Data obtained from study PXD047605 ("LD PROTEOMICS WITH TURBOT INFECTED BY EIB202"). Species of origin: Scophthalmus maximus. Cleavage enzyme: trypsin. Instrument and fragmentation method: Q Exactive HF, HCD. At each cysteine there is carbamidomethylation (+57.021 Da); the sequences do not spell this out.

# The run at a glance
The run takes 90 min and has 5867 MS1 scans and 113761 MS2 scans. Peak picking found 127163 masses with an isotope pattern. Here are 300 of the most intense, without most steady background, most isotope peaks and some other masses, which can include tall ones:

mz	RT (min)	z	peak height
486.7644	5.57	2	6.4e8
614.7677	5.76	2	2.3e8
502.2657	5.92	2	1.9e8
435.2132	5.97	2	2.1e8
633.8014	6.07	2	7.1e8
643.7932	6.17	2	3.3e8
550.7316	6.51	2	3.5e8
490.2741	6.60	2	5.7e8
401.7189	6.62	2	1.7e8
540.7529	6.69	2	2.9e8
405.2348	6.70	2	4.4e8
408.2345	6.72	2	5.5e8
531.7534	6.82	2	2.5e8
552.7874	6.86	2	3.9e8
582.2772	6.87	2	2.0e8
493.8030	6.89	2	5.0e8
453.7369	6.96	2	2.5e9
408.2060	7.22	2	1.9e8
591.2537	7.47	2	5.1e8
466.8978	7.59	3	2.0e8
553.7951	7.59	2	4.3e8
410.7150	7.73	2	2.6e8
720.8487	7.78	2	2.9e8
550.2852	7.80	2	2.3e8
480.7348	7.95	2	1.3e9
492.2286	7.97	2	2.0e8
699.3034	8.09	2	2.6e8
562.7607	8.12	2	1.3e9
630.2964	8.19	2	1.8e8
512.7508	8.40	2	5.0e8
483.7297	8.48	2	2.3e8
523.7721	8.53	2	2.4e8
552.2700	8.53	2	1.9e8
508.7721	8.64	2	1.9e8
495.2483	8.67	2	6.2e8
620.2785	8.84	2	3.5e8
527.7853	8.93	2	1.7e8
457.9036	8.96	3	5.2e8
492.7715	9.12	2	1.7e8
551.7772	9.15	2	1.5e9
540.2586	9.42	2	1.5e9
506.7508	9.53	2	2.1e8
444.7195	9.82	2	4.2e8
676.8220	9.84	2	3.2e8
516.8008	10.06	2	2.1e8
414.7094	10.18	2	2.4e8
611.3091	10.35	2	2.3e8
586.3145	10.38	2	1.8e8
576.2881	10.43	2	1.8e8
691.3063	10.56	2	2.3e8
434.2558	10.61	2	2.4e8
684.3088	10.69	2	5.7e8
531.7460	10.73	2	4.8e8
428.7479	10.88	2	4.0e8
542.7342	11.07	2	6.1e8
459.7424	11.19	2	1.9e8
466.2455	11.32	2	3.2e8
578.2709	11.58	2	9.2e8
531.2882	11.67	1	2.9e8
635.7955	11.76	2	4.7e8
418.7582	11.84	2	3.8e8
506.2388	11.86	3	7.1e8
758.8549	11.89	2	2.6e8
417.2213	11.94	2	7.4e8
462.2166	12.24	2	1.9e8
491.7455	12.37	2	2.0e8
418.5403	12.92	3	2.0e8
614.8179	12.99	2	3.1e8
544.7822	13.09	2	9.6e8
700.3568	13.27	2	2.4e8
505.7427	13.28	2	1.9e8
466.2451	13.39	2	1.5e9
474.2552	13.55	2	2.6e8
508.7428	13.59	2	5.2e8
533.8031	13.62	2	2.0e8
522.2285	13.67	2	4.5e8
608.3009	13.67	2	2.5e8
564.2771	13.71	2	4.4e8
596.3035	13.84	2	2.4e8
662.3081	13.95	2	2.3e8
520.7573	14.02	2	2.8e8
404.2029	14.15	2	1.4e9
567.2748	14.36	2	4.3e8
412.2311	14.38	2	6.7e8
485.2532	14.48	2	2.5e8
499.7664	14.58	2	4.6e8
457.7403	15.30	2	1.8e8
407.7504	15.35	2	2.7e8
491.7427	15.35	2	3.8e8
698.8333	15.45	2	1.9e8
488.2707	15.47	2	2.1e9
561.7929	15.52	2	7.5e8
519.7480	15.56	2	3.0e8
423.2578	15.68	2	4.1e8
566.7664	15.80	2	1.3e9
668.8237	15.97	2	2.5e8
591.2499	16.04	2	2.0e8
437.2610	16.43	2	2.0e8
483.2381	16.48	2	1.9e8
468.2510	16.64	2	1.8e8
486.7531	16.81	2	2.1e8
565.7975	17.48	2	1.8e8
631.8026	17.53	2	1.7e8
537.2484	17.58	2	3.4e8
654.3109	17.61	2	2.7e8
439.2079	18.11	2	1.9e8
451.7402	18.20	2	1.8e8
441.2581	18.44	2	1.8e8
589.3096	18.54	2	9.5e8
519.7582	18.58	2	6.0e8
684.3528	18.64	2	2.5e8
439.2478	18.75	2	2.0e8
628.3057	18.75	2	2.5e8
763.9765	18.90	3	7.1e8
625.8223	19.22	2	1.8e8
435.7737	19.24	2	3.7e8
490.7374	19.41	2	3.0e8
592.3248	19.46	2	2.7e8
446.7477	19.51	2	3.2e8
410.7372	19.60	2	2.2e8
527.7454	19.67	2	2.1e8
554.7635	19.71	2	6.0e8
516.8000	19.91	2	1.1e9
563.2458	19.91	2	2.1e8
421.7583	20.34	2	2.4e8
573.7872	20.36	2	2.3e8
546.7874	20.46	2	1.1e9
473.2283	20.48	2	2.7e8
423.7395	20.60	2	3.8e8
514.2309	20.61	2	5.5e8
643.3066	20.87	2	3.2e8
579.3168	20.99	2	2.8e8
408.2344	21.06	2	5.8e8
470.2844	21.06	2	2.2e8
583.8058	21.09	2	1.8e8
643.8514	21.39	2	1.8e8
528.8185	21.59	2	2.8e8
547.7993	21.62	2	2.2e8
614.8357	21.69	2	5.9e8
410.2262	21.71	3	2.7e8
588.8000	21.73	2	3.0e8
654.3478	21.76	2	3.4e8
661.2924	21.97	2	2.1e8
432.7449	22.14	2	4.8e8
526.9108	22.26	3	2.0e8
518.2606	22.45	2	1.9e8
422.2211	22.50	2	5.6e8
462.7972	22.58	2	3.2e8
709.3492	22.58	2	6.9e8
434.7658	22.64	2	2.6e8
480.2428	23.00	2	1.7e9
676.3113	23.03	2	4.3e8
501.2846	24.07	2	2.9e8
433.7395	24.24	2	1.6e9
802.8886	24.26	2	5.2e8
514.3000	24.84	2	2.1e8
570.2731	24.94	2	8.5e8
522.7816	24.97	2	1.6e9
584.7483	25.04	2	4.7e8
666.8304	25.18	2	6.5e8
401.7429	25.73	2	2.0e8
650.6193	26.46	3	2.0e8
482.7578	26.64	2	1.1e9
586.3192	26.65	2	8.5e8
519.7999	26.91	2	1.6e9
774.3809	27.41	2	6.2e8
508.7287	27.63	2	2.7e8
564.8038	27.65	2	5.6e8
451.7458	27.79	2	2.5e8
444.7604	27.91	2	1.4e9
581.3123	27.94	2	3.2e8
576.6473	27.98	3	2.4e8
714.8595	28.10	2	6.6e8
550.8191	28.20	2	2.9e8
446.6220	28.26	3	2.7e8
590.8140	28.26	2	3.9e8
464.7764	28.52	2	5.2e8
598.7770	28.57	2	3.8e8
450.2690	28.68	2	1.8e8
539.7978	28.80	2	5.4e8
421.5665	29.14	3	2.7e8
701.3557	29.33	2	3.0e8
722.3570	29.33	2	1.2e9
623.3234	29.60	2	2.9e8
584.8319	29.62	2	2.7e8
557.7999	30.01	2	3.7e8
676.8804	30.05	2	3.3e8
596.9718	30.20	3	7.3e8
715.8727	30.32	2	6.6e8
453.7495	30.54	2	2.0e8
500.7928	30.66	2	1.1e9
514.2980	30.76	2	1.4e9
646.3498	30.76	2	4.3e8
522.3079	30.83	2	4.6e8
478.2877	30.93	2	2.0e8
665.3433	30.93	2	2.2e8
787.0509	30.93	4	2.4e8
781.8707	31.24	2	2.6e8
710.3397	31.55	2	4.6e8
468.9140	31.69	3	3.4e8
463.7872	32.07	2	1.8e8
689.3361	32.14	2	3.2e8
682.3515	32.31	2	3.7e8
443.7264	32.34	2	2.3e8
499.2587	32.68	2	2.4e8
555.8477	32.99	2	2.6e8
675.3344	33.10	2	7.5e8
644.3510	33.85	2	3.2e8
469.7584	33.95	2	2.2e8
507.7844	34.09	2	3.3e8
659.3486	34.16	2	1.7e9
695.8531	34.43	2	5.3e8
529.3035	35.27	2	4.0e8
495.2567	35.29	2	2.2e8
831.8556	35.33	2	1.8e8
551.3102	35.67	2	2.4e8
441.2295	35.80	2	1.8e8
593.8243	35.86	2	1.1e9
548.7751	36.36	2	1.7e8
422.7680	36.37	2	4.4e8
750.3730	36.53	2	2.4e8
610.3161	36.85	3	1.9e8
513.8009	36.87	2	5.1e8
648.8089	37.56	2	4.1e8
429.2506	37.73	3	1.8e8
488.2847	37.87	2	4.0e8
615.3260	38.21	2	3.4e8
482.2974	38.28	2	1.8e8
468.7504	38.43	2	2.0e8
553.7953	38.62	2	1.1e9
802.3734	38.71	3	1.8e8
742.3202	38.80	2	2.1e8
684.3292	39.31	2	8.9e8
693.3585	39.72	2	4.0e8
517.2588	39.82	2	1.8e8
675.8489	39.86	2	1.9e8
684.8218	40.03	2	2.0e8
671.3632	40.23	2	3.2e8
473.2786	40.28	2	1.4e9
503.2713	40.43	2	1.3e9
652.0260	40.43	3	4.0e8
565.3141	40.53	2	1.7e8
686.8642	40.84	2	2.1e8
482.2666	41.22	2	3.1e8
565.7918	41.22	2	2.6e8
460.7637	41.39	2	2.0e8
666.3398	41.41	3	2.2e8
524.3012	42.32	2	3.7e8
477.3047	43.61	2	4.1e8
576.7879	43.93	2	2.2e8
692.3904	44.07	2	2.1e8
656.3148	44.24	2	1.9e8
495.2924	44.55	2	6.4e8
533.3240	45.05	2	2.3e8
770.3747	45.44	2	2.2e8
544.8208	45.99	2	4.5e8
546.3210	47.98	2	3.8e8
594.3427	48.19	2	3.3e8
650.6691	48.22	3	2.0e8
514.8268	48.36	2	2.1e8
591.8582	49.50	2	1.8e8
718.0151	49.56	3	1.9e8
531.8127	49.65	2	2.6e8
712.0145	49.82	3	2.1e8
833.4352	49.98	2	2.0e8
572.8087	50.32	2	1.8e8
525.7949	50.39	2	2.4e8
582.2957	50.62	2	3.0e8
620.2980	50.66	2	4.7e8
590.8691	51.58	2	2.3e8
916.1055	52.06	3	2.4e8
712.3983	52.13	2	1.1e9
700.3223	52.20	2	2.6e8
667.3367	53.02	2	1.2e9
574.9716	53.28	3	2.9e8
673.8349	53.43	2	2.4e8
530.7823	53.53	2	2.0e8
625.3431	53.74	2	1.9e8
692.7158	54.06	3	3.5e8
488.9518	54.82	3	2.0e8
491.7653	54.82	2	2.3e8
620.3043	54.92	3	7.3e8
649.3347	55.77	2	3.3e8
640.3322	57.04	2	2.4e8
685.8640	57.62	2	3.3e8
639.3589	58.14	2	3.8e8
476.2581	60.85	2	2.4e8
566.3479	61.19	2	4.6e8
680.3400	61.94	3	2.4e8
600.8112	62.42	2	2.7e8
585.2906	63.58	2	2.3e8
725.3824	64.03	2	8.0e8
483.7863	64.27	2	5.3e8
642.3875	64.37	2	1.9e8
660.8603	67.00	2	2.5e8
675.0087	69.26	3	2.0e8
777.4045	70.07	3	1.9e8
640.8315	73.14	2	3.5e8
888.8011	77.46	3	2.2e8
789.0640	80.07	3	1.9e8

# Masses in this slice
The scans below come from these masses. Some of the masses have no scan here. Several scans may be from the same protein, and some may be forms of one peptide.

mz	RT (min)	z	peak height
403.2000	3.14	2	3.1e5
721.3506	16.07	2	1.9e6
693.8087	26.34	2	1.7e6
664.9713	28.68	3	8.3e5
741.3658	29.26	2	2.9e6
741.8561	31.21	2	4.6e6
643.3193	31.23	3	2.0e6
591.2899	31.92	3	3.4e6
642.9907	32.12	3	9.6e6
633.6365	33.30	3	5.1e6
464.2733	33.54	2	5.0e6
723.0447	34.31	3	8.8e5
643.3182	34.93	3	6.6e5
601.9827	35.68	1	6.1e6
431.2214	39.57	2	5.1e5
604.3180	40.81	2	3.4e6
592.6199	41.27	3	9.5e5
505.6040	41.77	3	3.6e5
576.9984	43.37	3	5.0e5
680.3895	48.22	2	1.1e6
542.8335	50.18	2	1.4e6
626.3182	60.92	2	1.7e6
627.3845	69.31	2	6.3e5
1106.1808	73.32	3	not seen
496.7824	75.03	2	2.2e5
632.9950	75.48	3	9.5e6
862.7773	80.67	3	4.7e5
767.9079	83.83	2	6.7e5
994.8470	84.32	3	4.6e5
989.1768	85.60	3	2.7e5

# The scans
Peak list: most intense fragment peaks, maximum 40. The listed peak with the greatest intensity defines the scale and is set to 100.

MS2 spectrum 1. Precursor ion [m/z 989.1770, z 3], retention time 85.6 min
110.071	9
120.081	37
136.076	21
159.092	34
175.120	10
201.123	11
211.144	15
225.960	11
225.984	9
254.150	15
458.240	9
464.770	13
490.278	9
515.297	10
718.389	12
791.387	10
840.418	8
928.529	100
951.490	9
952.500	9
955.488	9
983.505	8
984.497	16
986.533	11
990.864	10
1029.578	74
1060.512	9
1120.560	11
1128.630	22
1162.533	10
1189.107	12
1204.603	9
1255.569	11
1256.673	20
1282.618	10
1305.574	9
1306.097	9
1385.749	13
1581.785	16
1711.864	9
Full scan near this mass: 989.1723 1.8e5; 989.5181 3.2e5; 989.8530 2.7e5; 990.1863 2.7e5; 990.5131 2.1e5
Call: GTLWMSEEHPLSLVEQVTPIIDLMAR
Assignment confidence: good
Alternative assignments: none close
Source protein: Ankyrin repeat domain 13A (ANKRD13A, A0A8D3AT20)
Peak identities: 110.071 = H immonium; 159.092 = W immonium; 175.120 = y1; 201.123 = LS internal; 211.144 = PL internal; 254.150 = b3-H2O; 458.240 = b4; 464.770 = y8++; 490.278 = y4; 515.297 = y9++; 718.389 = y6; 928.529 = y8; 983.505 = precursor-NH3+++; 1029.578 = y9; 1128.630 = y10; 1189.107 = y21++; 1385.749 = y12

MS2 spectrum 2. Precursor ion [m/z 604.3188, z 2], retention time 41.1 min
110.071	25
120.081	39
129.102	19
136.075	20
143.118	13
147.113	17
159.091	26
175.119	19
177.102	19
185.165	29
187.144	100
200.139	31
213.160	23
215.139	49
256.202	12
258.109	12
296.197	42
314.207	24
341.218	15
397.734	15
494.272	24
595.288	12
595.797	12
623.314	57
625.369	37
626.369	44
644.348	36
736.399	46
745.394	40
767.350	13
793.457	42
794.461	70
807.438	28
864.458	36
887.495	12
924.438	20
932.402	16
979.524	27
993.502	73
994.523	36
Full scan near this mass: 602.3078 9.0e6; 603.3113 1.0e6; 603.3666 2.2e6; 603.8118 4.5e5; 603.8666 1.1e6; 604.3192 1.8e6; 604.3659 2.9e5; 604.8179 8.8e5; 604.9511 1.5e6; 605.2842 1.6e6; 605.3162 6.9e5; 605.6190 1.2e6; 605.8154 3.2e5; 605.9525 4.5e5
Call: TLEQIEATFR
Assignment confidence: firm
Alternative assignments: none close
Source protein: Solute carrier family 2, facilitated glucose transporter member 8 (slc2a8, A0A8D3EAM4)
Peak identities: 120.081 = F immonium; 175.119 = y1; 187.144 = a2; 215.139 = b2; 494.272 = y4; 623.314 = y5; 736.399 = y6; 864.458 = y7; 993.502 = y8

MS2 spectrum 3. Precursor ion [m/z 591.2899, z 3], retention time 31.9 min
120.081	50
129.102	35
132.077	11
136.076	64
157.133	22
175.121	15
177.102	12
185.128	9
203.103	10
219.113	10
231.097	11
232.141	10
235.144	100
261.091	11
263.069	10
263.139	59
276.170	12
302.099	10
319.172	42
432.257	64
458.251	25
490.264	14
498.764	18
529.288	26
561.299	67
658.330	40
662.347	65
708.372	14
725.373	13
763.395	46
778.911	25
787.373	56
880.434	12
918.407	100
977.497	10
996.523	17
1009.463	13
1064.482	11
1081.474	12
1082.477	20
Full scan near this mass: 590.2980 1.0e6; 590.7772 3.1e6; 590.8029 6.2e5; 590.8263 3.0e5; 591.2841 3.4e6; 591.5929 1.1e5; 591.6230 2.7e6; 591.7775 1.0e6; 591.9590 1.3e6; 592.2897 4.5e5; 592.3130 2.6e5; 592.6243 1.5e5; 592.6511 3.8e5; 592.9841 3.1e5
Call: no reliable match
Part of the spectrum fits: VYMEEAPWR (2+), giving 175.121 = y1; 263.139 = b2; 458.251 = y3; 529.288 = y4; 658.330 = y5; 787.373 = y6; 918.407 = y7; 1081.474 = y8

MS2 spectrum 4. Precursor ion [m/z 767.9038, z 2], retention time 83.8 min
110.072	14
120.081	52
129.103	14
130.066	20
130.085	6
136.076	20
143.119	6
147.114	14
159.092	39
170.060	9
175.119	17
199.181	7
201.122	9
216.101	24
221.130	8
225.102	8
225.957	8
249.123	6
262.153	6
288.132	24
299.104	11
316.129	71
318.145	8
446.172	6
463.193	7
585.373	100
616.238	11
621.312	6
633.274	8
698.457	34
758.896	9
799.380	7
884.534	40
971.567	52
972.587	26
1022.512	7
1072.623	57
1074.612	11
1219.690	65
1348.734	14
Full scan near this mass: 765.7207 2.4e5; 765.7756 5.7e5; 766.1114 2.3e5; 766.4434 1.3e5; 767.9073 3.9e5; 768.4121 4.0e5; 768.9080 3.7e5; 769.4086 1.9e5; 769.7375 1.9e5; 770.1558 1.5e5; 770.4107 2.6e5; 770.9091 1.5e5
Call: WEFTSWIPLLSR
Assignment confidence: firm
Alternative assignments: none close
Source protein: Ankyrin repeat domain 13A (ANKRD13A, A0A8D3AT20)
Peak identities: 120.081 = F immonium; 159.092 = W immonium; 175.119 = y1; 201.122 = LS internal; 221.130 = FT-CO internal; 249.123 = FT internal; 262.153 = y2; 288.132 = a2; 316.129 = b2; 463.193 = b3; 585.373 = y5; 633.274 = b5-H2O; 698.457 = y6; 758.896 = precursor-H2O++; 884.534 = y7; 971.567 = y8; 1072.623 = y9; 1219.690 = y10; 1348.734 = y11

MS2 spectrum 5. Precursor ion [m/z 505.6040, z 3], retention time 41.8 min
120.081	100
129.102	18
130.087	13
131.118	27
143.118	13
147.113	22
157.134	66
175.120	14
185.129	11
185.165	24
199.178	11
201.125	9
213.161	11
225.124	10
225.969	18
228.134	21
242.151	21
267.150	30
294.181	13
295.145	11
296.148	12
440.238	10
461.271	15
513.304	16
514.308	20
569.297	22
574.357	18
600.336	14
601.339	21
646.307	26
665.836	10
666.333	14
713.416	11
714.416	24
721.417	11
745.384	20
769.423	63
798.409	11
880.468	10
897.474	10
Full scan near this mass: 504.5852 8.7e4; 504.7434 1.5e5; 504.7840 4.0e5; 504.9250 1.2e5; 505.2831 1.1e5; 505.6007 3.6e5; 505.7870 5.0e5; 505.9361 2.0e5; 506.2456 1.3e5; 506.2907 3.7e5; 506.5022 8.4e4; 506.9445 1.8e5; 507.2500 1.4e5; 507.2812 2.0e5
Call: AIGAVMNLVYHGNR
Assignment confidence: fair
Alternative assignments: none close
Source protein: Probable cysteine--tRNA ligase, mitochondrial (cars2, A0A8D3CKX8), if the peptide is right
Peak identities: 157.134 = a2; 175.120 = y1; 185.129 = b2; 228.134 = GAV internal; 242.151 = b3; 646.307 = y5; 665.836 = y12++; 666.333 = y12++ isotope; 745.384 = y6

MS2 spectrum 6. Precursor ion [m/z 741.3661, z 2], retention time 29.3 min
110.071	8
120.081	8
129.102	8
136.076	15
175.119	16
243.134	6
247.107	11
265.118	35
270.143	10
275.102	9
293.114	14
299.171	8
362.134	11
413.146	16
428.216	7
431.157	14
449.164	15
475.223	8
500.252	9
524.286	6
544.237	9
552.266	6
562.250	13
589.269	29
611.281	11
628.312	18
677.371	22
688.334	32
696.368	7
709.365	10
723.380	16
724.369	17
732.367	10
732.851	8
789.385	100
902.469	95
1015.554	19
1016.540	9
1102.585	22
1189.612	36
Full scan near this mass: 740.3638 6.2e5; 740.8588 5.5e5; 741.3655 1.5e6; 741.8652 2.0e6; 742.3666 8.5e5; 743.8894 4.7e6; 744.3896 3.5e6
Call: EYSSLLTVNNGER
Assignment confidence: firm
Alternative assignments: none close
Source protein: Vitelline membrane outer layer protein 1-like (F2P81_016336, A0A6A4SKW7)
Peak identities: 136.076 = Y immonium; 175.119 = y1; 265.118 = a2; 275.102 = b2-H2O; 293.114 = b2; 362.134 = b3-H2O; 449.164 = b4-H2O; 475.223 = y4; 562.250 = b5-H2O; 589.269 = y5; 688.334 = y6; 732.367 = precursor-H2O++; 732.851 = precursor-NH3++; 789.385 = y7; 902.469 = y8; 1015.554 = y9; 1102.585 = y10; 1189.612 = y11

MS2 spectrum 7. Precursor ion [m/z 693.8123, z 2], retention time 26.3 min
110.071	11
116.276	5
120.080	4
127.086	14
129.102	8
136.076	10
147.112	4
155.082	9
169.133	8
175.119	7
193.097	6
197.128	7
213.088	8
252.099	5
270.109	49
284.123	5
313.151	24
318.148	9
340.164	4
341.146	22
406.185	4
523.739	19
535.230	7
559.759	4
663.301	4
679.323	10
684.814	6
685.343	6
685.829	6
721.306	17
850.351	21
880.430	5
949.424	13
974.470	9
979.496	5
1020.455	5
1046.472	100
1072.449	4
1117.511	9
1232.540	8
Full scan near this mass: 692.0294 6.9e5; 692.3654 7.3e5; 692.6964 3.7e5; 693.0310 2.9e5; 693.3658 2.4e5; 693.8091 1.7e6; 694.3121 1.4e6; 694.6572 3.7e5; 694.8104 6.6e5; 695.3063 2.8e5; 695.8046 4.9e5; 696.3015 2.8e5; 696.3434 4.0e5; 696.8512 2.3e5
Call: GPDAPVEWECAR
Assignment confidence: firm
Alternative assignments: none close
Source protein: Solute carrier family 2, facilitated glucose transporter member 8 (slc2a8, A0A8D3EAM4)
Peak identities: 127.086 = a2; 155.082 = b2; 169.133 = PV-CO internal; 175.119 = y1; 197.128 = PV internal; 213.088 = PD internal; 252.099 = b3-H2O; 270.109 = b3; 284.123 = PDA internal; 313.151 = a4; 341.146 = b4; 406.185 = y3; 523.739 = y8++; 535.230 = y4; 721.306 = y5; 850.351 = y6; 949.424 = y7; 1046.472 = y8; 1117.511 = y9; 1232.540 = y10

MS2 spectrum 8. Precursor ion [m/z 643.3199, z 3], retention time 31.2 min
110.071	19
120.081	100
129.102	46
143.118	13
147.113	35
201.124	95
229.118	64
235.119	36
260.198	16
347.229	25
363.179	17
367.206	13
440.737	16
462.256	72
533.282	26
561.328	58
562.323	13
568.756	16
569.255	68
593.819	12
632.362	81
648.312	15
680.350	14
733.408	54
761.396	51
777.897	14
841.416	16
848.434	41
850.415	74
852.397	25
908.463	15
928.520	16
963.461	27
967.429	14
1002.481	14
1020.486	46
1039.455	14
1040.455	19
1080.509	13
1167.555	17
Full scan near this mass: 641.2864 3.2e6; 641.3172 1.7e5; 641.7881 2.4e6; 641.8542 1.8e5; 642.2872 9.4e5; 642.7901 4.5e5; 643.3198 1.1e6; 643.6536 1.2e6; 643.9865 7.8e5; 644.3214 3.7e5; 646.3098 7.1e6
Call: VEPHQGLFGDDTAVN[+0.9840]SIK
Assignment confidence: firm
Alternative assignments: none close
Source protein: Vitelline membrane outer layer protein 1-like (F2P81_016336, A0A6A4SKW7)
Peak identities: 110.071 = H immonium; 120.081 = F immonium; 129.102 = y1-H2O; 147.113 = y1; 201.124 = a2; 229.118 = b2; 235.119 = PH internal; 260.198 = y2; 347.229 = y3; 363.179 = PHQ internal; 367.206 = y7++; 462.256 = y4; 533.282 = PHQGL internal; 561.328 = y5; 632.362 = y6; 648.312 = b6; 680.350 = PHQGLF internal; 733.408 = y7; 761.396 = b7; 841.416 = y16-H2O++; 848.434 = y8; 850.415 = y16++; 908.463 = b8; 963.461 = y9; 1002.481 = y10-H2O; 1020.486 = y10; 1080.509 = b10; 1167.555 = y11

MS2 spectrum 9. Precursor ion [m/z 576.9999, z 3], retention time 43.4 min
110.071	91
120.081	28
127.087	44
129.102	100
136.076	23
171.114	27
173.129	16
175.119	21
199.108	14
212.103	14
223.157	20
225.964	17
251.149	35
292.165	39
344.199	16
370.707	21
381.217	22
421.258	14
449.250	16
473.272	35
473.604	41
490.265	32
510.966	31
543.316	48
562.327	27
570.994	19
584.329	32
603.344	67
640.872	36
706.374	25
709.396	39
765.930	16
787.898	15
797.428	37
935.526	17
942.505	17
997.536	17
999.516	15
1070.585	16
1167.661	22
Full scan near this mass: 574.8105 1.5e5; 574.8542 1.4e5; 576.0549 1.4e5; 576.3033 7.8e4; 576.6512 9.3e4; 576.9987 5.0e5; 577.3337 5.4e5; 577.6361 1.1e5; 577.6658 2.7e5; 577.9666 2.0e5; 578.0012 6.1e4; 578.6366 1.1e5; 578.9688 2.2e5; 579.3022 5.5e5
Call: TPLHLAVSLGHLESVR
Assignment confidence: firm
Alternative assignments: none close
Source protein: Ankyrin repeat domain 13A (ANKRD13A, A0A8D3AT20)
Peak identities: 110.071 = H immonium; 171.114 = a2; 175.119 = y1; 199.108 = b2; 223.157 = LH-CO internal; 251.149 = LH internal; 344.199 = y3-NH3; 370.707 = y6++; 421.258 = a4; 449.250 = b4; 473.272 = y13+++; 473.604 = y13+++ isotope; 490.265 = y4; 510.966 = y14+++; 543.316 = y15+++; 562.327 = b5; 570.994 = precursor-H2O+++; 584.329 = y11++; 603.344 = y5; 640.872 = y12++; 709.396 = y13++; 765.930 = y14++; 797.428 = y7; 997.536 = y9; 1167.661 = y11

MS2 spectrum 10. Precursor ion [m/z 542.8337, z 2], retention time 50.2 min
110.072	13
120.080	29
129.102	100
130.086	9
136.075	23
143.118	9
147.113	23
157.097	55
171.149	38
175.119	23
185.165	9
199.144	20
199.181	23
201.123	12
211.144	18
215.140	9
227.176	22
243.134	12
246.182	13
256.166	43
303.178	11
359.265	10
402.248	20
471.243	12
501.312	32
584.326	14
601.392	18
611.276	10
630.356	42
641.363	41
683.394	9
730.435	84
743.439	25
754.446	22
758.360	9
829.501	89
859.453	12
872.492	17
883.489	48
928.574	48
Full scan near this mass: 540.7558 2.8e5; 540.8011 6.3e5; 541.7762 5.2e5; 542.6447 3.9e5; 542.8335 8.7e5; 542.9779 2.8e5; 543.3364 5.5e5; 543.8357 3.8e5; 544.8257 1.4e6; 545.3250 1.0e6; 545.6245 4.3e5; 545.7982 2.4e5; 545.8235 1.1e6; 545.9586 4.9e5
Call: unassigned
Part of the spectrum fits: IRLEEIEIEVVQR (3+), giving 175.119 = y1; 303.178 = y2; 402.248 = y3; 501.312 = y4; 630.356 = y5; 641.363 = b5; 743.439 = y6; 754.446 = b6; 883.489 = b7

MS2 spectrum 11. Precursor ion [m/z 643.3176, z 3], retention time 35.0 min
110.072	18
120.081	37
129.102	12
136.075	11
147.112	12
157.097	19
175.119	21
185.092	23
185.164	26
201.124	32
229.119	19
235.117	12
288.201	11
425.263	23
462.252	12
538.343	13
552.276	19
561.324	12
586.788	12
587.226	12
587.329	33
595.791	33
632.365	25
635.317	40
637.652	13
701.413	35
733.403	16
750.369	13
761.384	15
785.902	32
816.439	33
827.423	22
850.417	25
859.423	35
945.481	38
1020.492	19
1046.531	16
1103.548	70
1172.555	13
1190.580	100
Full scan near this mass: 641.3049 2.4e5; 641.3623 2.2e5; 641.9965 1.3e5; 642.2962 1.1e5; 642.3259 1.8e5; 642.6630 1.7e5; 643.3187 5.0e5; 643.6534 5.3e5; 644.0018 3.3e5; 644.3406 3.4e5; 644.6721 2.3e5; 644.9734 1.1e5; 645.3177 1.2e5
Same precursor as scan 8, but 4 min later. Recurring here: that scan's b7, y1, y4, y5, y6, y7, y10 and y16++.
Call: VEPHQGLFGDDTAVN[+0.9840]SIK
Assignment confidence: good
Alternative assignments: none close
Source protein: Vitelline membrane outer layer protein 1-like (F2P81_016336, A0A6A4SKW7)
Peak identities: 110.072 = H immonium; 120.081 = F immonium; 129.102 = y1-H2O; 147.112 = y1; 201.124 = a2; 229.119 = b2; 462.252 = y4; 561.324 = y5; 632.365 = y6; 637.652 = precursor-NH3+++; 733.403 = y7; 761.384 = b7; 850.417 = y16++; 1020.492 = y10

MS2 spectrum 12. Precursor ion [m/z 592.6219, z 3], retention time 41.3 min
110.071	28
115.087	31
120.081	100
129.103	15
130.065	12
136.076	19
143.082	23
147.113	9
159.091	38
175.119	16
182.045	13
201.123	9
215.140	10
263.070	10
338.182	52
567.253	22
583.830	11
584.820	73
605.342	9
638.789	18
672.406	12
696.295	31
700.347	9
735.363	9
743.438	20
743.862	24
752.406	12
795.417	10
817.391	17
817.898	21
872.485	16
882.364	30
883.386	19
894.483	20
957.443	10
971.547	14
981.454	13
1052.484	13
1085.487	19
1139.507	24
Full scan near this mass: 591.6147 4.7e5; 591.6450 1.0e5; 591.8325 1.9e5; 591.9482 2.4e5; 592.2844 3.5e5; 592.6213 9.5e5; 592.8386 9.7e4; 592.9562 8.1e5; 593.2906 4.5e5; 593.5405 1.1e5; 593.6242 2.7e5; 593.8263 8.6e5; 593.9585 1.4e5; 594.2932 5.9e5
Call: AAFPLHSAVWENDYR
Assignment confidence: firm
Alternative assignments: none close
Source protein: Ankyrin repeat domain 13A (ANKRD13A, A0A8D3AT20)
Peak identities: 110.071 = H immonium; 115.087 = a2; 120.081 = F immonium; 136.076 = Y immonium; 143.082 = b2; 159.091 = W immonium; 175.119 = y1; 338.182 = y2; 567.253 = y4; 605.342 = PLHSAV internal; 638.789 = y10++; 696.295 = y5; 743.862 = y12++; 795.417 = b8; 817.391 = y13++; 817.898 = y13++ isotope; 894.483 = b9; 981.454 = y7; 1052.484 = y8; 1139.507 = y9

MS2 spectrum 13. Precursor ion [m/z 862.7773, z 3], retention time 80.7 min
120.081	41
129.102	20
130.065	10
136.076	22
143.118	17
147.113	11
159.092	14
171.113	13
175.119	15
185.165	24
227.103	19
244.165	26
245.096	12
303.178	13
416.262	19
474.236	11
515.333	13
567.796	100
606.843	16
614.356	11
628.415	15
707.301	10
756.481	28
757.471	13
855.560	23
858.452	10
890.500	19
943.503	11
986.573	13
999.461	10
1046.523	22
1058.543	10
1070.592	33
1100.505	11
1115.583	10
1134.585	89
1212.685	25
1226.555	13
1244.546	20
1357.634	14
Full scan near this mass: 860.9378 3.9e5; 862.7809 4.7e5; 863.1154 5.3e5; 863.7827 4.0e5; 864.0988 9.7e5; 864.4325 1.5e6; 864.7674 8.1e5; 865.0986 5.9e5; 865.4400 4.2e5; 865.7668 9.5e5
Call: SWTVLQEAVSTGDPEMVQLVLQR
Assignment confidence: good
Alternative assignments: none close
Source protein: Ankyrin repeat domain 13A (ANKRD13A, A0A8D3AT20)
Peak identities: 159.092 = W immonium; 175.119 = y1; 303.178 = y2; 416.262 = y3; 474.236 = b4; 515.333 = y4; 606.843 = y10++; 628.415 = y5; 756.481 = y6; 986.573 = y8; 1212.685 = y10; 1357.634 = b13-NH3

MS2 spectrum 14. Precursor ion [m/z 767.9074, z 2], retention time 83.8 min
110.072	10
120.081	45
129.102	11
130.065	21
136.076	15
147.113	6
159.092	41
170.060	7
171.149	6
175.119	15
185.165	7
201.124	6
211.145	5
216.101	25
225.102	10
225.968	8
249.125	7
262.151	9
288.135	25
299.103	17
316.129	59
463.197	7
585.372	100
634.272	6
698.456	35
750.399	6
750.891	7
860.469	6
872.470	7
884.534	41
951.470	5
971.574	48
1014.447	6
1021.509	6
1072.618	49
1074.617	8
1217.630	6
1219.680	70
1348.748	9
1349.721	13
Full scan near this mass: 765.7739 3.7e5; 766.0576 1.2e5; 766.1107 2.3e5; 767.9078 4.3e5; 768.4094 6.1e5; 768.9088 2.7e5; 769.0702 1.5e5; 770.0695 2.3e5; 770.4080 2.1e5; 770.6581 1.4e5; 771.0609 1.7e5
The same precursor as scan 4 and at about the same time. The peaks in common include that scan's y1, y2, y5, y6, y7, y8, y9 and y10.
Call: WEFTSWIPLLSR
Assignment confidence: firm
Alternative assignments: none close
Source protein: Ankyrin repeat domain 13A (ANKRD13A, A0A8D3AT20)
Peak identities: 120.081 = F immonium; 159.092 = W immonium; 175.119 = y1; 201.124 = LS internal; 211.145 = IP internal; 249.125 = FT internal; 262.151 = y2; 288.135 = a2; 316.129 = b2; 463.197 = b3; 585.372 = y5; 698.456 = y6; 884.534 = y7; 971.574 = y8; 1072.618 = y9; 1219.680 = y10

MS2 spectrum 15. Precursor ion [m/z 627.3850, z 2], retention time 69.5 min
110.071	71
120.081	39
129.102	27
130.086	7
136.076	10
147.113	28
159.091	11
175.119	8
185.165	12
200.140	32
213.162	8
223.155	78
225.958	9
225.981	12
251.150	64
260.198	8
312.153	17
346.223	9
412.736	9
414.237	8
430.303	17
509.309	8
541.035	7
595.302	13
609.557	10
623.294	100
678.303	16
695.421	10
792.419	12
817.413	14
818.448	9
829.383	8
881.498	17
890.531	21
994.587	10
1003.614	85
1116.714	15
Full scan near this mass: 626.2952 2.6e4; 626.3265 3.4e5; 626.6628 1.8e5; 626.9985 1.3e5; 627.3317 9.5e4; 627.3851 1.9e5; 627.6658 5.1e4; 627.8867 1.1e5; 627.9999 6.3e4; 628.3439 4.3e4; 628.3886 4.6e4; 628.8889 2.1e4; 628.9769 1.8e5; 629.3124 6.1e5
Call: HIIAFIEGIIK
Assignment confidence: firm
Alternative assignments: none close
Source protein: Probable cysteine--tRNA ligase, mitochondrial (cars2, A0A8D3CKX8)
Peak identities: 110.071 = H immonium; 120.081 = F immonium; 129.102 = y1-H2O; 130.086 = y1-NH3; 147.113 = y1; 223.155 = a2; 251.150 = b2; 260.198 = y2; 346.223 = b3-H2O; 412.736 = b7++; 430.303 = y4; 695.421 = b6; 881.498 = b8; 890.531 = y8; 994.587 = b9; 1003.614 = y9; 1116.714 = y10

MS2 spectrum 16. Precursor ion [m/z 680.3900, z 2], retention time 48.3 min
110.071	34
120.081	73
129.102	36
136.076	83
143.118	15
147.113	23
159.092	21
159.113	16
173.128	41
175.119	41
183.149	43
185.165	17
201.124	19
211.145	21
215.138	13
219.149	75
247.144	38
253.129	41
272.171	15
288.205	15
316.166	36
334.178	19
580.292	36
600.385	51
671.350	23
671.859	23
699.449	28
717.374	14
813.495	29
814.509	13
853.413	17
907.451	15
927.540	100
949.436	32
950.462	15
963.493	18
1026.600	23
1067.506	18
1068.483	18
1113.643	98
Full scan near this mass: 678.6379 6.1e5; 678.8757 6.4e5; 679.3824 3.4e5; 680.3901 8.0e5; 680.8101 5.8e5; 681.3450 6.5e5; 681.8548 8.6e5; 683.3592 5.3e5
Call: VFSVNNVNVVIR
Assignment confidence: firm
Alternative assignments: none close
Source protein: Ankyrin repeat domain 13A (ANKRD13A, A0A8D3AT20)
Peak identities: 120.081 = F immonium; 175.119 = y1; 219.149 = a2; 247.144 = b2; 288.205 = y2; 316.166 = b3-H2O; 334.178 = b3; 600.385 = y5; 699.449 = y6; 813.495 = y7; 927.540 = y8; 1026.600 = y9; 1113.643 = y10

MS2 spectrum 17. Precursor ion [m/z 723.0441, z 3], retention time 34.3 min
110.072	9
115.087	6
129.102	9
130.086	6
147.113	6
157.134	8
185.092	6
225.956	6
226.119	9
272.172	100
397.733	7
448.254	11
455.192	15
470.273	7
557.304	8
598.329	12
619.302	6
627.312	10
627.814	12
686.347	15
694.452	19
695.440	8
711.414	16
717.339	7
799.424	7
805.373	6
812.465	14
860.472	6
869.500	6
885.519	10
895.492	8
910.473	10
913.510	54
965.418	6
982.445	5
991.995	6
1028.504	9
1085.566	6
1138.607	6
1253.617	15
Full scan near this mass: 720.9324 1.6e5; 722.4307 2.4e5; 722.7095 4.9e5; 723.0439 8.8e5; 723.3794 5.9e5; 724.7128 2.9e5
Call: RLEAQITTPQNDIEAVDPR picked at isotope +1
Assignment confidence: firm
Alternative assignments: none close
Source protein: Ankyrin repeat domain 13A (ANKRD13A, A0A8D3AT20)
Peak identities: 226.119 = PQ internal; 272.172 = y2; 397.733 = b7-H2O++; 448.254 = b8-H2O++; 455.192 = PQND internal; 470.273 = b4; 557.304 = y5; 598.329 = b5; 627.312 = y11++; 627.814 = y11++ isotope; 686.347 = y6; 711.414 = b6; 799.424 = y7; 812.465 = b7; 885.519 = a8; 895.492 = b8-H2O; 913.510 = b8; 1028.504 = y9; 1138.607 = b10; 1253.617 = y11

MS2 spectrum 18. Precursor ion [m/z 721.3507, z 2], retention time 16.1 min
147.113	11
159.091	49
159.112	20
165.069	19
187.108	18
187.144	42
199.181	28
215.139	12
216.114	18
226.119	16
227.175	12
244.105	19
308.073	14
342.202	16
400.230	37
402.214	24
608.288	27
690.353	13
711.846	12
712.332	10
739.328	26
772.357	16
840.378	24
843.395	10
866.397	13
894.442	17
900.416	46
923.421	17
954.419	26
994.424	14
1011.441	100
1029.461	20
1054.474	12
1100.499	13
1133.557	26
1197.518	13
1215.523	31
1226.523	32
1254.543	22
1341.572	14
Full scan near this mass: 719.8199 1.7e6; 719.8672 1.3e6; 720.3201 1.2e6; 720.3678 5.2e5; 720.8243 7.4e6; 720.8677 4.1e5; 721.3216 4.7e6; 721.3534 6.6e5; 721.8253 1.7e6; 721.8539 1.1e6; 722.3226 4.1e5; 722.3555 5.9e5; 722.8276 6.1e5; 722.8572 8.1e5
Call: LLDAEGAEQDPAGR
Assignment confidence: firm
Alternative assignments: none close
Source protein: Solute carrier family 2, facilitated glucose transporter member 8 (slc2a8, A0A8D3EAM4)
Peak identities: 199.181 = a2; 226.119 = PAG internal; 227.175 = b2; 342.202 = b3; 400.230 = y4; 772.357 = y7; 843.395 = y8; 900.416 = y9; 1011.441 = y10-H2O; 1029.461 = y10; 1100.499 = y11; 1197.518 = y12-H2O; 1215.523 = y12
Another precursor seems to contribute: VSGWGNTMSSTADK (2+), giving 147.113 = y1; 187.108 = b2; 608.288 = y6; 739.328 = y7; 840.378 = y8; 954.419 = y9; 1254.543 = y12; 1341.572 = y13

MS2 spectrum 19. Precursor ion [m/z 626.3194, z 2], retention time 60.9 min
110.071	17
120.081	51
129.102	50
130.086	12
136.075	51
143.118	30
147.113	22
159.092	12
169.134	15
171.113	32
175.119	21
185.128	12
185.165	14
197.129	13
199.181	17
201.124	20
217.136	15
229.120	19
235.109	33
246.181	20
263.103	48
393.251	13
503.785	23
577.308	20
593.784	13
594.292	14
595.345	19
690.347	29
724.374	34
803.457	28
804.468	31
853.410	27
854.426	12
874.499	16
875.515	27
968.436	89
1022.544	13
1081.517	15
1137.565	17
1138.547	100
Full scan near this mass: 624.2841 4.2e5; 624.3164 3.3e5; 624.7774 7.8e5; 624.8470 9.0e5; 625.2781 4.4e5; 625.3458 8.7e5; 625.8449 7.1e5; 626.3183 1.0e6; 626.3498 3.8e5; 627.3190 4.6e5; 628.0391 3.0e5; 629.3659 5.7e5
Call: IGIDEFAEMVK
Assignment confidence: firm
Alternative assignments: none close
Source protein: Parvalbumin (LOC118288053, A0A2U9CMP6)
Peak identities: 120.081 = F immonium; 129.102 = y1-H2O; 130.086 = y1-NH3; 143.118 = a2; 147.113 = y1; 171.113 = b2; 201.124 = ID-CO internal; 229.120 = ID internal; 246.181 = y2; 577.308 = y5; 724.374 = y6; 853.410 = y7; 968.436 = y8; 1081.517 = y9; 1138.547 = y10

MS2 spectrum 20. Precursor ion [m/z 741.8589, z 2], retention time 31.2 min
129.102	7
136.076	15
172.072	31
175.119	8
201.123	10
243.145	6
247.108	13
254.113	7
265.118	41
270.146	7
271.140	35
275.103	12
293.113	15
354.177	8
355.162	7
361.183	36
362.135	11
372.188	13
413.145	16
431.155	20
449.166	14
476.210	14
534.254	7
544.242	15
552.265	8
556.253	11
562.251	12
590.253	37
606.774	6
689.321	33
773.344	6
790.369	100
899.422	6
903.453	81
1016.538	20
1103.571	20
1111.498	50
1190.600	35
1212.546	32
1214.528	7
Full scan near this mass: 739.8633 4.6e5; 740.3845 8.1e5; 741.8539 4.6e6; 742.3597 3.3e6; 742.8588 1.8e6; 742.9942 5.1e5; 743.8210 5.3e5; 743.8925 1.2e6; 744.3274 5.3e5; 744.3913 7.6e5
Relative to scan 6, this peptide measures about 0.99 Da heavier. The peaks in common include that scan's b2 and y1. Moved by the same mass: that scan's y4 to 476.210, y5 to 590.253, y6 to 689.321, y7 to 790.369, y8 to 903.453.
Call: EYSSLLTVNN[+0.9840]GER
Assignment confidence: firm
Alternative assignments: none close
Source protein: Vitelline membrane outer layer protein 1-like (F2P81_016336, A0A6A4SKW7)
Peak identities: 136.076 = Y immonium; 175.119 = y1; 201.123 = SL internal; 265.118 = a2; 275.103 = b2-H2O; 293.113 = b2; 361.183 = y3; 362.135 = b3-H2O; 449.166 = b4-H2O; 476.210 = y4; 562.251 = b5-H2O; 590.253 = y5; 689.321 = y6; 773.344 = y7-NH3; 790.369 = y7; 903.453 = y8; 1016.538 = y9; 1103.571 = y10; 1190.600 = y11

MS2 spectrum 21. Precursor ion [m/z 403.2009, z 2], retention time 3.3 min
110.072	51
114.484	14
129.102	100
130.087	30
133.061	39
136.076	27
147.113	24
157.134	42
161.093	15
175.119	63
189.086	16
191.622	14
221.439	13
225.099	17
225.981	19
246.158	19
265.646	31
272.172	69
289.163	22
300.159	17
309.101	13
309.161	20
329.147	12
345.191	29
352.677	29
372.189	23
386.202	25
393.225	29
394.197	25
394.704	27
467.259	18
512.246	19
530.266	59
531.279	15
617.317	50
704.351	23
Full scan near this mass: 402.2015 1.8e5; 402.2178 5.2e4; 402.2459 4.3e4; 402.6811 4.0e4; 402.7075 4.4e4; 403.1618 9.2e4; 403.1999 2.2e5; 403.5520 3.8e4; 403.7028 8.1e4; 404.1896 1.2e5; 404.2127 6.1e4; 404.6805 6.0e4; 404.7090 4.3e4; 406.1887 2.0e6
Call: TSSHFAR
Assignment confidence: good
Alternative assignments: none close
Source protein: Ankyrin repeat domain 13A (ANKRD13A, A0A8D3AT20)
Peak identities: 110.072 = H immonium; 161.093 = a2; 175.119 = y1; 189.086 = b2; 246.158 = y2; 265.646 = y4++; 300.159 = y5-H2O++; 309.161 = y5++; 352.677 = y6++; 393.225 = y3; 394.197 = precursor-H2O++; 617.317 = y5; 704.351 = y6

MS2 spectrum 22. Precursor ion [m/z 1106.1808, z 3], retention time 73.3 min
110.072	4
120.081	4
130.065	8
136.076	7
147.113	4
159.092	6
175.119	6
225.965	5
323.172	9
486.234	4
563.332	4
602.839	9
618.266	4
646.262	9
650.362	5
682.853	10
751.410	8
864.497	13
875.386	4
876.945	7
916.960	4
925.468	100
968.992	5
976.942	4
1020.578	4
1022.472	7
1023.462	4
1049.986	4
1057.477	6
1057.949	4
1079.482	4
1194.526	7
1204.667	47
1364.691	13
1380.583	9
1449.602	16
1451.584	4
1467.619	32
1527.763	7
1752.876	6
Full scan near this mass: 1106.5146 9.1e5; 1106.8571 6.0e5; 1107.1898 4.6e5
Call: SIESHTGYFGDWSPPQYCPSGVLTSFQIR
Assignment confidence: firm
Alternative assignments: none close
Source protein: Vitelline membrane outer layer protein 1-like (F2P81_016336, A0A6A4SKW7)
Peak identities: 110.072 = H immonium; 120.081 = F immonium; 136.076 = Y immonium; 159.092 = W immonium; 175.119 = y1; 323.172 = PPQ internal; 486.234 = PPQY internal; 563.332 = y4; 602.839 = y11++; 646.262 = PPQYC internal; 650.362 = y5; 682.853 = y12++; 751.410 = y6; 864.497 = y7; 875.386 = b8; 876.945 = y15++; 916.960 = y16-NH3++; 925.468 = y16++; 968.992 = y17++; 1020.578 = y9; 1022.472 = b9; 1079.482 = b10; 1204.667 = y11; 1364.691 = y12; 1380.583 = b12; 1449.602 = b13-H2O; 1467.619 = b13; 1527.763 = y13; 1752.876 = y15

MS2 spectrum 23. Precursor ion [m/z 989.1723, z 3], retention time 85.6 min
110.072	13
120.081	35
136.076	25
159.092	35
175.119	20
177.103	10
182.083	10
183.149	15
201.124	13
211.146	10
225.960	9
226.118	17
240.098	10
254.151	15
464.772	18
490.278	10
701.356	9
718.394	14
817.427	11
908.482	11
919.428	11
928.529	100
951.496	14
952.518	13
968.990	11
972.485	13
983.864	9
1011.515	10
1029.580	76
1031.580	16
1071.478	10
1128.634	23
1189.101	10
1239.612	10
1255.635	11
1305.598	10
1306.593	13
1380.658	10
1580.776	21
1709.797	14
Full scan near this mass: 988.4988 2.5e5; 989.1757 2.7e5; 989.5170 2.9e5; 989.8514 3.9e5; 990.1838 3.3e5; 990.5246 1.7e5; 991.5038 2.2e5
The same precursor as scan 1 and at about the same time. Recurring here: that scan's y1, y4, y6, y8, y8++, y9 and y10.
Call: GTLWMSEEHPLSLVEQVTPIIDLMAR
Assignment confidence: good
Alternative assignments: none close
Source protein: Ankyrin repeat domain 13A (ANKRD13A, A0A8D3AT20)
Peak identities: 110.072 = H immonium; 159.092 = W immonium; 175.119 = y1; 183.149 = PL-CO internal; 201.124 = LS internal; 211.146 = PL internal; 254.151 = b3-H2O; 464.772 = y8++; 490.278 = y4; 701.356 = y6-NH3; 718.394 = y6; 919.428 = b16++; 928.529 = y8; 968.990 = b17++; 1029.580 = y9; 1071.478 = b9; 1128.634 = y10; 1580.776 = b14; 1709.797 = b15

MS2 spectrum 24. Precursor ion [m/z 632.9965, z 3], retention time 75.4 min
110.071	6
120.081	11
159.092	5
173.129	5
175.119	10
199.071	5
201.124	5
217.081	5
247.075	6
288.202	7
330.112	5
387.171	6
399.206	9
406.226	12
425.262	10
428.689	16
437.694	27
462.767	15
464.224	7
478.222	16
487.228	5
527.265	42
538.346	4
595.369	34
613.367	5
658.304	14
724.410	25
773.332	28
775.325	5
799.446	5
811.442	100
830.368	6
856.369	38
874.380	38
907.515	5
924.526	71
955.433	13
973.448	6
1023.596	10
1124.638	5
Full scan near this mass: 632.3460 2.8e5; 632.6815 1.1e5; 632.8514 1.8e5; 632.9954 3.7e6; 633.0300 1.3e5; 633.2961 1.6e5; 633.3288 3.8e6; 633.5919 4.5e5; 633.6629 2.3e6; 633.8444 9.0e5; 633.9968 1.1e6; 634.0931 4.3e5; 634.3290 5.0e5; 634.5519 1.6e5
Call: unassigned

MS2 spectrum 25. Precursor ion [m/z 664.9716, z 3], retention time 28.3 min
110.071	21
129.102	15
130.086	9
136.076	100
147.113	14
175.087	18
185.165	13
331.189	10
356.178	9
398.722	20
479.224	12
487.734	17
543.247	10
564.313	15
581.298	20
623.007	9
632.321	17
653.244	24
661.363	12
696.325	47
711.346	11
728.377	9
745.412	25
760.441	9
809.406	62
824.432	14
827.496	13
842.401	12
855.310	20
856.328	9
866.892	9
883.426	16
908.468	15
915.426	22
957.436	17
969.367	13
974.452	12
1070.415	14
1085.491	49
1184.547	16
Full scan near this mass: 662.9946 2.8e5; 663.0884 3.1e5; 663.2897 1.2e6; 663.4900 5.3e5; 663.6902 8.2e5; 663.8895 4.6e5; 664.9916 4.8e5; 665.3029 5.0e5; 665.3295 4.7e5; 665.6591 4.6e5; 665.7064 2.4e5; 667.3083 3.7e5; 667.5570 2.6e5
Call: no reliable match
Part of the spectrum fits: LVDHVYDDQVIDSM[+15.9949]TVK (3+), giving 147.113 = y1; 564.313 = b5; 581.298 = y5; 696.325 = y6; 809.406 = y7; 842.401 = b7; 957.436 = b8; 1085.491 = b9

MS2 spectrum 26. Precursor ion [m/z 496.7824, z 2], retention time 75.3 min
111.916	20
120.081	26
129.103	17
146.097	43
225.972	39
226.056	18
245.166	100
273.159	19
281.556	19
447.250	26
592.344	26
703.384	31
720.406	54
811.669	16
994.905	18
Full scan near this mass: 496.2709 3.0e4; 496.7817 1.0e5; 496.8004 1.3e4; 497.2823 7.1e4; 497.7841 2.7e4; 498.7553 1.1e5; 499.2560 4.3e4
Call: KGSVMTLTR
Assignment confidence: tentative
Alternative assignments: none close
Source protein: protein-tyrosine-phosphatase (ptpn3, A0A8D3EEL2), if the peptide is right
Peak identities: 273.159 = b3; 703.384 = y6-NH3; 720.406 = y6

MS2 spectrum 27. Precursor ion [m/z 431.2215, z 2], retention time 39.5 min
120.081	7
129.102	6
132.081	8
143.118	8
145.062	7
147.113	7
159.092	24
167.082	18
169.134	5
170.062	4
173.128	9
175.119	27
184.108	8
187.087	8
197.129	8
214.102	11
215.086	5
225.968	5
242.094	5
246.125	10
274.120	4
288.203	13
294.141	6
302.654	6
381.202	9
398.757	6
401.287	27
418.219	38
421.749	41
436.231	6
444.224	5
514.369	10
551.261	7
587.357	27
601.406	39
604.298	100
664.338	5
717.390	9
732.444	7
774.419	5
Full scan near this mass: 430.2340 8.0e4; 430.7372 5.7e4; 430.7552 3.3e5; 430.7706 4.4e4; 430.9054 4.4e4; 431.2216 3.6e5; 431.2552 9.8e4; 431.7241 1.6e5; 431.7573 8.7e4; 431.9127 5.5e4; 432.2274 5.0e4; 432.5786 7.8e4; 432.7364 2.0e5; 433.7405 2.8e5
Call: SGIWGWR
Assignment confidence: firm
Alternative assignments: none close
Source protein: Ankyrin repeat domain 13A (ANKRD13A, A0A8D3AT20)
Peak identities: 145.062 = b2; 159.092 = W immonium; 175.119 = y1; 294.141 = y4-NH3++; 302.654 = y4++; 418.219 = y3; 444.224 = b4; 604.298 = y4; 717.390 = y5

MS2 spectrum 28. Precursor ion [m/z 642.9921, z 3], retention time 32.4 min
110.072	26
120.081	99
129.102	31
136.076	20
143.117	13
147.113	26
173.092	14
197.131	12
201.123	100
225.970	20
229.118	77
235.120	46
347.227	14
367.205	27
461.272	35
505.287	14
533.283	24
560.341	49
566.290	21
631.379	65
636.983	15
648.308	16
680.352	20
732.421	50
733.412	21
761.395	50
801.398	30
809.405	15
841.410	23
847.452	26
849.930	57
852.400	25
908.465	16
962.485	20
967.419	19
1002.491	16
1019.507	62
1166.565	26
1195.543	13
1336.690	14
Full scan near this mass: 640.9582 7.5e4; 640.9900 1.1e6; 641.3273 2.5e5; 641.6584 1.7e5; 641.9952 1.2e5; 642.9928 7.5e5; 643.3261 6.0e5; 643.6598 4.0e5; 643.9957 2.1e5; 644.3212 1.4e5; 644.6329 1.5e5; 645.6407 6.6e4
Against scan 11, the neutral mass is about 0.98 Da lighter. The peaks in common include scan 11's b2, b7 and y1. Shifted by that mass: scan 11's y4 to 461.272, y5 to 560.341, y6 to 631.379, y7 to 732.421, y10 to 1019.507.
Call: VEPHQGLFGDDTAVNSIK
Assignment confidence: firm
Alternative assignments: none close
Source protein: Vitelline membrane outer layer protein 1-like (F2P81_016336, A0A6A4SKW7)
Peak identities: 110.072 = H immonium; 120.081 = F immonium; 129.102 = y1-H2O; 147.113 = y1; 173.092 = TA internal; 201.123 = a2; 229.118 = b2; 235.120 = PH internal; 347.227 = y3; 461.272 = y4; 533.283 = PHQGL internal; 560.341 = y5; 631.379 = y6; 636.983 = precursor-H2O+++; 648.308 = b6; 680.352 = PHQGLF internal; 732.421 = y7; 761.395 = b7; 801.398 = y15++; 841.410 = y16-NH3++; 847.452 = y8; 849.930 = y16++; 908.465 = b8; 962.485 = y9; 1002.491 = y10-NH3; 1019.507 = y10; 1166.565 = y11; 1195.543 = b11; 1336.690 = y13

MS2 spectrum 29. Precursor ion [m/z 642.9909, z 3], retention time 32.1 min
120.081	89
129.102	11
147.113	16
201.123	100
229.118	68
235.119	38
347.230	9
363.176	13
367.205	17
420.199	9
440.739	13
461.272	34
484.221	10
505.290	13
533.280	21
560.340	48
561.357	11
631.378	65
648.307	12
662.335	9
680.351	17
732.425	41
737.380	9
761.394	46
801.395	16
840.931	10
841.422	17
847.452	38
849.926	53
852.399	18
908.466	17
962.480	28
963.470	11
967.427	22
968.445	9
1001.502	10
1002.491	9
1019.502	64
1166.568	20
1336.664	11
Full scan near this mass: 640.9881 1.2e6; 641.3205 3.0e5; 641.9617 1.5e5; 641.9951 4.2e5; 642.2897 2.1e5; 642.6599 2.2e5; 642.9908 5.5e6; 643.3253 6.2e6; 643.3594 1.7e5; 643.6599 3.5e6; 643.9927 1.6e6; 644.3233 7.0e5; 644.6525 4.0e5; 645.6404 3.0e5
The same precursor as scan 28 and at about the same time. The peaks in common include scan 28's y7, y8, y9, y10, y11, y13, y15++ and y16++.
Call: VEPHQGLFGDDTAVNSIK
Assignment confidence: firm
Alternative assignments: none close
Source protein: Vitelline membrane outer layer protein 1-like (F2P81_016336, A0A6A4SKW7)
Peak identities: 120.081 = F immonium; 129.102 = y1-H2O; 147.113 = y1; 201.123 = a2; 229.118 = b2; 235.119 = PH internal; 347.230 = y3; 363.176 = PHQ internal; 420.199 = PHQG internal; 461.272 = y4; 533.280 = PHQGL internal; 560.340 = y5; 631.378 = y6; 648.307 = b6; 680.351 = PHQGLF internal; 732.425 = y7; 761.394 = b7; 801.395 = y15++; 847.452 = y8; 849.926 = y16++; 908.466 = b8; 962.480 = y9; 1019.502 = y10; 1166.568 = y11; 1336.664 = y13

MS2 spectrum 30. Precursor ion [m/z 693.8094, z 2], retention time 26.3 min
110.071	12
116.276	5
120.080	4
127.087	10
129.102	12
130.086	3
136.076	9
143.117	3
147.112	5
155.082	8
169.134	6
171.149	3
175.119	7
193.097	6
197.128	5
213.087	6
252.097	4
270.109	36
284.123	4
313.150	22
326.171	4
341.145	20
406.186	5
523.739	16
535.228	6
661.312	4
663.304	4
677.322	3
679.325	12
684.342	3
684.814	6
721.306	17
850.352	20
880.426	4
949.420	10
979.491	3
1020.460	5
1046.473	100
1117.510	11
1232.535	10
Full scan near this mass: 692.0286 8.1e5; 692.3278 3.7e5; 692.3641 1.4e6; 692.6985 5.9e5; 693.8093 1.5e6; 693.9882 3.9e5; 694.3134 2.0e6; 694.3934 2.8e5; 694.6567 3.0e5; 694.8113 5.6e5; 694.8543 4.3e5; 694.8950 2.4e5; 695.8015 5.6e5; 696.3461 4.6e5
Same precursor as scan 7 and at about the same time. Recurring here: scan 7's y4, y5, y6, y7, y8, y8++, y9 and y10.
Call: GPDAPVEWECAR
Assignment confidence: firm
Alternative assignments: none close
Source protein: Solute carrier family 2, facilitated glucose transporter member 8 (slc2a8, A0A8D3EAM4)
Peak identities: 127.087 = a2; 155.082 = b2; 169.134 = PV-CO internal; 175.119 = y1; 197.128 = PV internal; 213.087 = PD internal; 252.097 = b3-H2O; 270.109 = b3; 284.123 = PDA internal; 313.150 = a4; 326.171 = PVE internal; 341.145 = b4; 406.186 = y3; 523.739 = y8++; 535.228 = y4; 721.306 = y5; 850.352 = y6; 949.420 = y7; 1046.473 = y8; 1117.510 = y9; 1232.535 = y10

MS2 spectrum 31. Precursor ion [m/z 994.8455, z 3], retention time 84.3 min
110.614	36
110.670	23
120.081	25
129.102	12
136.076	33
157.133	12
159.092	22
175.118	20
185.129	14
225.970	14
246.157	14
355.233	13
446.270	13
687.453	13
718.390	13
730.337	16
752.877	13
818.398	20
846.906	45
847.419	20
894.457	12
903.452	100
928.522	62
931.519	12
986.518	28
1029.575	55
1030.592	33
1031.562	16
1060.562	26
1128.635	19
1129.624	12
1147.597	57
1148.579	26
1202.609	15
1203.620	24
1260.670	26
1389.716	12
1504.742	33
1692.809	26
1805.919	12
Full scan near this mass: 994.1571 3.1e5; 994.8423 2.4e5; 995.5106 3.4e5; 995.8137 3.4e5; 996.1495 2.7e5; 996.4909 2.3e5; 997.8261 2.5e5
Call: GTLWM[+15.9949]SEEHPLSLVEQVTPIIDLMAR picked at isotope +1
Assignment confidence: tentative
Alternative assignments: none close
Source protein: Ankyrin repeat domain 13A (ANKRD13A, A0A8D3AT20), if the peptide is right
Peak identities: 159.092 = W immonium; 175.118 = y1; 246.157 = y2; 718.390 = y6; 928.522 = y8; 1029.575 = y9; 1128.635 = y10

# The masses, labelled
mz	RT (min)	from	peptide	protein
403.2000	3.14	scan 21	TSSHFAR	ANKRD13A
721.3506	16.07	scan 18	LLDAEGAEQDPAGR	slc2a8
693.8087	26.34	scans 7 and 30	GPDAPVEWECAR	slc2a8
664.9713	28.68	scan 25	unknown	-
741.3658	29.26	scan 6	EYSSLLTVNNGER	Vitelline membrane outer layer protein 1-like (A0A6A4SKW7)
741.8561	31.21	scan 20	EYSSLLTVNN[+0.9840]GER	Vitelline membrane outer layer protein 1-like (A0A6A4SKW7)
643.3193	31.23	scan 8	VEPHQGLFGDDTAVN[+0.9840]SIK	Vitelline membrane outer layer protein 1-like (A0A6A4SKW7)
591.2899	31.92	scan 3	unknown	-
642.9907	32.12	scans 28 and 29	VEPHQGLFGDDTAVNSIK	Vitelline membrane outer layer protein 1-like (A0A6A4SKW7)
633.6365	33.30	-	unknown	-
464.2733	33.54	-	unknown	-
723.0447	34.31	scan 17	RLEAQITTPQNDIEAVDPR picked at isotope +1	ANKRD13A
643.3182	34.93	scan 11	VEPHQGLFGDDTAVN[+0.9840]SIK	Vitelline membrane outer layer protein 1-like (A0A6A4SKW7)
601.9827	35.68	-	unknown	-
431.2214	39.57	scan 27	SGIWGWR	ANKRD13A
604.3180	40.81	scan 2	TLEQIEATFR	slc2a8
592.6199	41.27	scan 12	AAFPLHSAVWENDYR	ANKRD13A
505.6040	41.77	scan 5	AIGAVMNLVYHGNR (uncertain)	cars2, if the peptide is right
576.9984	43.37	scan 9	TPLHLAVSLGHLESVR	ANKRD13A
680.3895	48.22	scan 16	VFSVNNVNVVIR	ANKRD13A
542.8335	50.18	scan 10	unknown	-
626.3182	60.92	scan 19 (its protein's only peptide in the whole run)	IGIDEFAEMVK	Parvalbumin (A0A2U9CMP6) (rests on one peptide)
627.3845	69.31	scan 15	HIIAFIEGIIK	cars2
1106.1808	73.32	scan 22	SIESHTGYFGDWSPPQYCPSGVLTSFQIR	Vitelline membrane outer layer protein 1-like (A0A6A4SKW7)
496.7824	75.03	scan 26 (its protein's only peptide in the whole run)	KGSVMTLTR (uncertain)	ptpn3, if the peptide is right (rests on one peptide)
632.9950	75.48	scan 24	unknown	-
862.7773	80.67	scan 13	SWTVLQEAVSTGDPEMVQLVLQR	ANKRD13A
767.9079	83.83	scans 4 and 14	WEFTSWIPLLSR	ANKRD13A
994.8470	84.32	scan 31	GTLWM[+15.9949]SEEHPLSLVEQVTPIIDLMAR picked at isotope +1 (uncertain)	ANKRD13A, if the peptide is right
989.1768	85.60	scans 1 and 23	GTLWMSEEHPLSLVEQVTPIIDLMAR	ANKRD13A

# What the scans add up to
- Scans 1, 4, 9, 12, 13, 14, 16, 17, 21, 23 and 27: 9 peptides of Ankyrin repeat domain 13A (ANKRD13A, A0A8D3AT20). These scans cover residues 12-45, 48-63, 79-101, 133-144, 253-259, 273-284 and 367-399 of its 634 residues. Scan 31 may belong here too.
- Scans 2, 7, 18 and 30: 3 peptides of Solute carrier family 2, facilitated glucose transporter member 8 (slc2a8, A0A8D3EAM4). These scans cover residues 10-23, 240-251 and 483-492 of its 498 residues.
- Scans 6, 8, 11, 20, 22, 28 and 29: 3 peptides of Vitelline membrane outer layer protein 1-like (F2P81_016336, A0A6A4SKW7). These scans cover residues 36-48 and 101-147 of its 320 residues.